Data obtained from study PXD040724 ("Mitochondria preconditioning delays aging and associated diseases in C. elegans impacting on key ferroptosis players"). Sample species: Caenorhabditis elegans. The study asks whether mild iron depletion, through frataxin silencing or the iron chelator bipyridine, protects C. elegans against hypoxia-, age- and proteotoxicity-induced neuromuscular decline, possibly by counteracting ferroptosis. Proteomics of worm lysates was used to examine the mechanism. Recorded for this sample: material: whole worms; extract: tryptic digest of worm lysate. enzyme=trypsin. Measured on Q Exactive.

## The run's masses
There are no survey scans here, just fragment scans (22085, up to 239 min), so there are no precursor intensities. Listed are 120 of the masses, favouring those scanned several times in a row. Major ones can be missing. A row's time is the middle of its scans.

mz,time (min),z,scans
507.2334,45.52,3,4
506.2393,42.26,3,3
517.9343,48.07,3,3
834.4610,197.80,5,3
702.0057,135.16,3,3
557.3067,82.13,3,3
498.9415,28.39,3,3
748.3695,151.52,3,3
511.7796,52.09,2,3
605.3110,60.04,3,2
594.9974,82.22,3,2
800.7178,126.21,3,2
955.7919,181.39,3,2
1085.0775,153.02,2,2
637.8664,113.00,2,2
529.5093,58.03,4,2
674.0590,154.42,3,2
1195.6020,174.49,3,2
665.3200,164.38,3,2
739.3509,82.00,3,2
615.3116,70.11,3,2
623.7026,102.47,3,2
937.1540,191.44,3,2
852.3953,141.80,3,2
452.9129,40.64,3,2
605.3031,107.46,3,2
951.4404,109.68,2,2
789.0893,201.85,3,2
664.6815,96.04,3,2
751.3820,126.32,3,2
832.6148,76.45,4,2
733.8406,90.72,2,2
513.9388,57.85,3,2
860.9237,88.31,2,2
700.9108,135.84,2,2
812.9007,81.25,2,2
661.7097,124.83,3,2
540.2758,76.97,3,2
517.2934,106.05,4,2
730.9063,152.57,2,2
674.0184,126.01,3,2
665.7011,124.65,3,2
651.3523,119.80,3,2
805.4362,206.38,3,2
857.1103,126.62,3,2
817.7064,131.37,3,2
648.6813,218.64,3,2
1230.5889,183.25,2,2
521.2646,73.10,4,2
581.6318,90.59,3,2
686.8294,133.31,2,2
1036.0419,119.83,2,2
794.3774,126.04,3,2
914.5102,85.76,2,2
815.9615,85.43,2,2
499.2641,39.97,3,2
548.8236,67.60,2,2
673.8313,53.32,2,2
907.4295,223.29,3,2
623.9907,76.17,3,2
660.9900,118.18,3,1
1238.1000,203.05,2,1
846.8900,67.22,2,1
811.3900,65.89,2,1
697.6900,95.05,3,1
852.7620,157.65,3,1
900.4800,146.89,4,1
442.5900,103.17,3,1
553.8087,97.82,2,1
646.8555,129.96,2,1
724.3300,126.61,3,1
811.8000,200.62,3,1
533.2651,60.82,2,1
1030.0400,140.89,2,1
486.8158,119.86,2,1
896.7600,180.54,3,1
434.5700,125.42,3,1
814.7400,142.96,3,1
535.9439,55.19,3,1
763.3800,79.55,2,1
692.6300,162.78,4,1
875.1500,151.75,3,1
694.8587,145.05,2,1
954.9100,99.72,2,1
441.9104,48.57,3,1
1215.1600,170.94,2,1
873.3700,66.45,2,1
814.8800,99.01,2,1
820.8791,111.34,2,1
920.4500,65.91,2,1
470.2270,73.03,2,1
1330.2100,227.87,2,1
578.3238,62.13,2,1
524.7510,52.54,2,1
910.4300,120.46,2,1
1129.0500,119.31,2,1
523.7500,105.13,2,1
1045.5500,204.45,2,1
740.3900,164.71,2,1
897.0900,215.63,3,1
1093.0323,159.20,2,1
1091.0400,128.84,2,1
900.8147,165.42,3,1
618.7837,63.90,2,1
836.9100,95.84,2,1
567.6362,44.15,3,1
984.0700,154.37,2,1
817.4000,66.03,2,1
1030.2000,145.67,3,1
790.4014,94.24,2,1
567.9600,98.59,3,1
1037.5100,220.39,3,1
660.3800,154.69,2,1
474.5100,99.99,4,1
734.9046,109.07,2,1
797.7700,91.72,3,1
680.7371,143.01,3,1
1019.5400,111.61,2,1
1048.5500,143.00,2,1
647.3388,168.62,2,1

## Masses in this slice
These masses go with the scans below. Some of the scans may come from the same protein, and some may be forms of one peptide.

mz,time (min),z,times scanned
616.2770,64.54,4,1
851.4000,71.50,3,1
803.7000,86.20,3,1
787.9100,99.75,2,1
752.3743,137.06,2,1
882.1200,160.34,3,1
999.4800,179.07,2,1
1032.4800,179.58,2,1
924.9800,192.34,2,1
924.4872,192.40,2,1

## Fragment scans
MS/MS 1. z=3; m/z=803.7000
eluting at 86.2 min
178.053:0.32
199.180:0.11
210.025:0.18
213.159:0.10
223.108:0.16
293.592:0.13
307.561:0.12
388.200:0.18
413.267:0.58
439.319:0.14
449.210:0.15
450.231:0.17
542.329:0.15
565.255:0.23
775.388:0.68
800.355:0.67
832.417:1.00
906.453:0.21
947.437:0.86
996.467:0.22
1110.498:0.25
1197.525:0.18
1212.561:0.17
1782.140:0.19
Sequence: SPSHLDYPVSESYDGPLDSTSR
How sure: 90%
Ions assigned: y4 = 450.231, y5 = 565.255, y7 = 775.388, y7++ = 388.200, y8 = 832.417, y9 = 947.437, y10 = 1110.498, y11 = 1197.525, b7 = 800.355, b8++ = 449.210, b9 = 996.467, b11 = 1212.561

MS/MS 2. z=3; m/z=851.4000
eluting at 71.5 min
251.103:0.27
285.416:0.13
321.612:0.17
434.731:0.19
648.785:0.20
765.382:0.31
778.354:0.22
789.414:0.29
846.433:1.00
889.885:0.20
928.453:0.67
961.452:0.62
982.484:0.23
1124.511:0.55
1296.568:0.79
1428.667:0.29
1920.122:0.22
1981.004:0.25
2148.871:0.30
Sequence: KSPSHLDYPVSESYDGPLESTSR picked at isotope +1
How sure: 90%
Ions assigned: y7 = 789.414, y8 = 846.433, y9 = 961.452, y10 = 1124.511, b7 = 765.382, b8 = 928.453, int. SY = 251.103

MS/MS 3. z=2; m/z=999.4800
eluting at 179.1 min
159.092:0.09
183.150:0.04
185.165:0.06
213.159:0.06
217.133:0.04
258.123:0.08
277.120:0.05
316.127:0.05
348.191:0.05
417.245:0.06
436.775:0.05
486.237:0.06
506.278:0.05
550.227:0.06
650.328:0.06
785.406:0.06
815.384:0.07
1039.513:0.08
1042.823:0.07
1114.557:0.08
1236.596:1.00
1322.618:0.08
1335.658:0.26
Sequence: LYAWEVPMEAYIDEIR
How sure: 90%
Ions assigned: y3 = 417.245, y10 = 1236.596, y11 = 1335.658, b3 = 348.191, int. AW = 258.123, int. WE = 316.127, int. AWEV = 486.237, int. YAWE = 550.227, imm W = 159.092

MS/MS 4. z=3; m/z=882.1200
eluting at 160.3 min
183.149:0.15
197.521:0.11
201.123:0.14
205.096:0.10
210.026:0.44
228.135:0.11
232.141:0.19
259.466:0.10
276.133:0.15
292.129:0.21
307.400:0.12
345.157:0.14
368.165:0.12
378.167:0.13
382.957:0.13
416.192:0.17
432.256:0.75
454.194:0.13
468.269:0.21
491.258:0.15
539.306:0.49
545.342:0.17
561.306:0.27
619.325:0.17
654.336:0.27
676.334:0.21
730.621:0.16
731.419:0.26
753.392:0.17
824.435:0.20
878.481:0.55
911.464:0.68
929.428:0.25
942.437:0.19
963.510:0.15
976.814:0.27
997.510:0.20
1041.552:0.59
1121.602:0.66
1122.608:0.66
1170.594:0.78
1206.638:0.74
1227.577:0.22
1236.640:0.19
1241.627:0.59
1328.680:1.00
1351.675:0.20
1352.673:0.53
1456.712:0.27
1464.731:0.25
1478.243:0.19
Sequence: AVYQNLDVYLLDDPLSAVDAHVGR picked at isotope +1
How sure: 80%
Close rivals: AVYQN(+0.98)LDVYLLDDPLSAVDAHVGR - 10%; something unlisted - 10%
The 1 Da shift has two readings: isotope or deamidation.
Ions assigned, assuming the first: y2 = 232.141, y4 = 468.269, y5 = 539.306, y6 = 654.336, y7 = 753.392, y8 = 824.435, y9 = 911.464, y11 = 1121.602, y11++ = 561.306, y12 = 1236.640, y13 = 1351.675, y13++ = 676.334, y14 = 1464.731, int. DVY = 378.167, y11 iso1 = 1122.608, y13 iso1 = 1352.673

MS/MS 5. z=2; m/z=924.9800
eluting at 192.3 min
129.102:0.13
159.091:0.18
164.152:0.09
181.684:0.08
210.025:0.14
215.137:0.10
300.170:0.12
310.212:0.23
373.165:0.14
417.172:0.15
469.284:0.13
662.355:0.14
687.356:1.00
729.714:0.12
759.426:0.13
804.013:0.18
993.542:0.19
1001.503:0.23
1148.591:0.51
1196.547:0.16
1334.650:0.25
Sequence: LTLWWFNSIPWTGAR picked at isotope +1
How sure: 90%
Ions assigned: y6 = 687.356, y9 = 1001.503, y10 = 1148.591, y11 = 1334.650, b2 = 215.137, b3-H2O = 310.212, int. LW = 300.170, int. WW = 373.165, imm W = 159.091

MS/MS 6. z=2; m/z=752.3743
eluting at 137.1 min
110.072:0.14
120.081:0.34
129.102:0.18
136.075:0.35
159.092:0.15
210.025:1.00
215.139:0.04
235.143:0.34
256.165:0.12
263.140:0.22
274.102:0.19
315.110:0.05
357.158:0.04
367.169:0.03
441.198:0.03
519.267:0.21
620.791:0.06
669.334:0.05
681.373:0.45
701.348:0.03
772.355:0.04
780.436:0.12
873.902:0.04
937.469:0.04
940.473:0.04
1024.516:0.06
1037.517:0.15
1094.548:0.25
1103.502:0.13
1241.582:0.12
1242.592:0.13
Sequence: VYFGPC(+57.02)VPYVFR
How sure: 99%
Ions assigned: y5 = 681.373, y6 = 780.436, y7 = 940.473, y8 = 1037.517, y8++ = 519.267, y9 = 1094.548, b2 = 263.140, a2 = 235.143, int. GPC(+57.02) = 315.110, int. PC(+57.02)V = 357.158, imm F = 120.081, imm Y = 136.075

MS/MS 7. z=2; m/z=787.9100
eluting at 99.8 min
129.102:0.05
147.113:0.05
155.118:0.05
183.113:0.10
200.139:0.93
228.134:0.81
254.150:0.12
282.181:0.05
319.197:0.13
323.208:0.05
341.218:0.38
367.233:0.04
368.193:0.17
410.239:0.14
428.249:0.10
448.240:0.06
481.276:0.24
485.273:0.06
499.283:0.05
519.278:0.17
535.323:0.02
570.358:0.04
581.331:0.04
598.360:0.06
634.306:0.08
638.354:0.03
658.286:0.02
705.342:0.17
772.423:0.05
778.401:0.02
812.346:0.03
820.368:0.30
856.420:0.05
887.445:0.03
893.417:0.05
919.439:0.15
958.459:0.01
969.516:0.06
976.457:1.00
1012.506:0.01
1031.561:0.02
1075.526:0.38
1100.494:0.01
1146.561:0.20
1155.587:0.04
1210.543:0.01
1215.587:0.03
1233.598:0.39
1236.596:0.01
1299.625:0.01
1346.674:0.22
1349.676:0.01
Sequence: NILSAVGVDADAETAK picked at isotope +1
How sure: 90%
Ions assigned: y1 = 147.113, y3 = 319.197, y4 = 448.240, y5 = 519.278, y6 = 634.306, y7 = 705.342, y8 = 820.368, y9 = 919.439, y10 = 976.457, y11 = 1075.526, y12 = 1146.561, y13 = 1233.598, y14 = 1346.674, b2 = 228.134, b3 = 341.218, b4 = 428.249, b5 = 499.283, b6 = 598.360, y1-H2O = 129.102, y13-H2O = 1215.587, b3-H2O = 323.208, b4-H2O = 410.239, b5-H2O = 481.276, b6-NH3 = 581.331, b7-NH3 = 638.354, a2 = 200.139, a6 = 570.358, p-H2O++ = 778.401

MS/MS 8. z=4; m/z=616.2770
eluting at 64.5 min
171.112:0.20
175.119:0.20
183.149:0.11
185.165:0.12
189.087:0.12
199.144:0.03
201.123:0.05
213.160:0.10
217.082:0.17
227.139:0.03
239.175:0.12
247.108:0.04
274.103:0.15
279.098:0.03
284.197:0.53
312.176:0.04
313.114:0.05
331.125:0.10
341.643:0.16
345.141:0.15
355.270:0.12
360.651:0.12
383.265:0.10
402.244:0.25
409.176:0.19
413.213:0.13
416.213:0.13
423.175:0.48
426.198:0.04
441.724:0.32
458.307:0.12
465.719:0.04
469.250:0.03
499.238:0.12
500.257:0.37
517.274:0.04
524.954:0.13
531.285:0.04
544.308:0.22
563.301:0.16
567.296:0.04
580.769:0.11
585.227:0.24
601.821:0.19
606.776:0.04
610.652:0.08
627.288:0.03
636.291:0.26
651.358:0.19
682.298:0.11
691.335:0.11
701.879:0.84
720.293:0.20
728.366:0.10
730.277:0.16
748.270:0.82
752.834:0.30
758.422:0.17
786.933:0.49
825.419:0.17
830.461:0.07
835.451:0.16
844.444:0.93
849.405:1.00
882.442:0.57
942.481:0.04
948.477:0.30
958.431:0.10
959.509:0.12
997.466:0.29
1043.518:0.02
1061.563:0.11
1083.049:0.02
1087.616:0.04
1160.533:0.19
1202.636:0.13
Sequence: SSAHSDYPISEQYDGPLDSTHR
How sure: 99%
Ions assigned: y1 = 175.119, y2 = 312.176, y4 = 500.257, y6 = 728.366, y7 = 825.419, y7++ = 413.213, y8 = 882.442, y8++ = 441.724, y9 = 997.466, y9++ = 499.238, y10 = 1160.533, y10++ = 580.769, y13++ = 752.834, b6 = 585.227, b8++ = 423.175, b9 = 958.431, y11-NH3++ = 636.291, b7-H2O = 730.277, int. SEQ = 345.141

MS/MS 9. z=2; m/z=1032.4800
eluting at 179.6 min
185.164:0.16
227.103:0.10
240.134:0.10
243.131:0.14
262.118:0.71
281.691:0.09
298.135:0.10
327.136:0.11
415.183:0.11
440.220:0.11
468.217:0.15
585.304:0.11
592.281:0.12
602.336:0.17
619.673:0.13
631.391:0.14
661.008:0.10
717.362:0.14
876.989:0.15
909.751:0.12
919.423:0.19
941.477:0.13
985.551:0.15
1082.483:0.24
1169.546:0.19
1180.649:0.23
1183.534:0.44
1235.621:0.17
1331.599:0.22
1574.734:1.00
Sequence: FNLDPFFTYSDDQIWR
How sure: 90%
Ions assigned: y4 = 602.336, y5 = 717.362, y7 = 919.423, y8 = 1082.483, y9 = 1183.534, y9++ = 592.281, y12 = 1574.734, b2 = 262.118, y4-NH3 = 585.304

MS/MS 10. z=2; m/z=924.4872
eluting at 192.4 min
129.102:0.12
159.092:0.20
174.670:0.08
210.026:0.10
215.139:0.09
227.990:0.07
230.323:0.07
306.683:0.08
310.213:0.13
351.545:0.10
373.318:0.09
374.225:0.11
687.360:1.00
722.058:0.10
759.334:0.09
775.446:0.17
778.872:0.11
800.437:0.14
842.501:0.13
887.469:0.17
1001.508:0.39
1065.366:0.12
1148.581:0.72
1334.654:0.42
Sequence: LTLWWFNSIPWTGAR
How sure: 99%
Ions assigned: y6 = 687.360, y7 = 800.437, y8 = 887.469, y9 = 1001.508, y10 = 1148.581, y11 = 1334.654, b2 = 215.139, b3-H2O = 310.213, imm W = 159.092

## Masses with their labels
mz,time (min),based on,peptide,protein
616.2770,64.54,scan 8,SSAHSDYPISEQYDGPLDSTHR,63 kDa sperm flagellar membrane protein (G5EBP5)
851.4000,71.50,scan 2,KSPSHLDYPVSESYDGPLESTSR picked at isotope +1,63 kDa sperm flagellar membrane protein (G5EBP5)
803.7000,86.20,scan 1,SPSHLDYPVSESYDGPLDSTSR,63 kDa sperm flagellar membrane protein (G5EBP5)
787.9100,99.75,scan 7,NILSAVGVDADAETAK picked at isotope +1,rplp-2.2
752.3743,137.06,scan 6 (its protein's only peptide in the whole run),VYFGPC(+57.02)VPYVFR,fmo-5 (rests on one peptide)
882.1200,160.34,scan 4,AVYQNLDVYLLDDPLSAVDAHVGR picked at isotope +1 (uncertain),mrp-7
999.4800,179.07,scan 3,LYAWEVPMEAYIDEIR,mrp-7
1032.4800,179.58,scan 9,FNLDPFFTYSDDQIWR,mrp-7
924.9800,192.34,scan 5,LTLWWFNSIPWTGAR picked at isotope +1,mrp-7
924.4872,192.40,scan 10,LTLWWFNSIPWTGAR,mrp-7

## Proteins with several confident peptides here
- Scans 1, 2 and 8: 3 peptides of 63 kDa sperm flagellar membrane protein (CELE_ZC247.1, G5EBP5). These scans cover residues 390-411, 466-488 and 2149-2170 of its 4389 residues.
- Scans 3, 4, 5, 9 and 10: 4 peptides of Multidrug resistance protein mrp-7 (mrp-7, Q9U2G5). These scans cover residues 218-232, 496-511, 762-785 and 1375-1390 of its 1525 residues.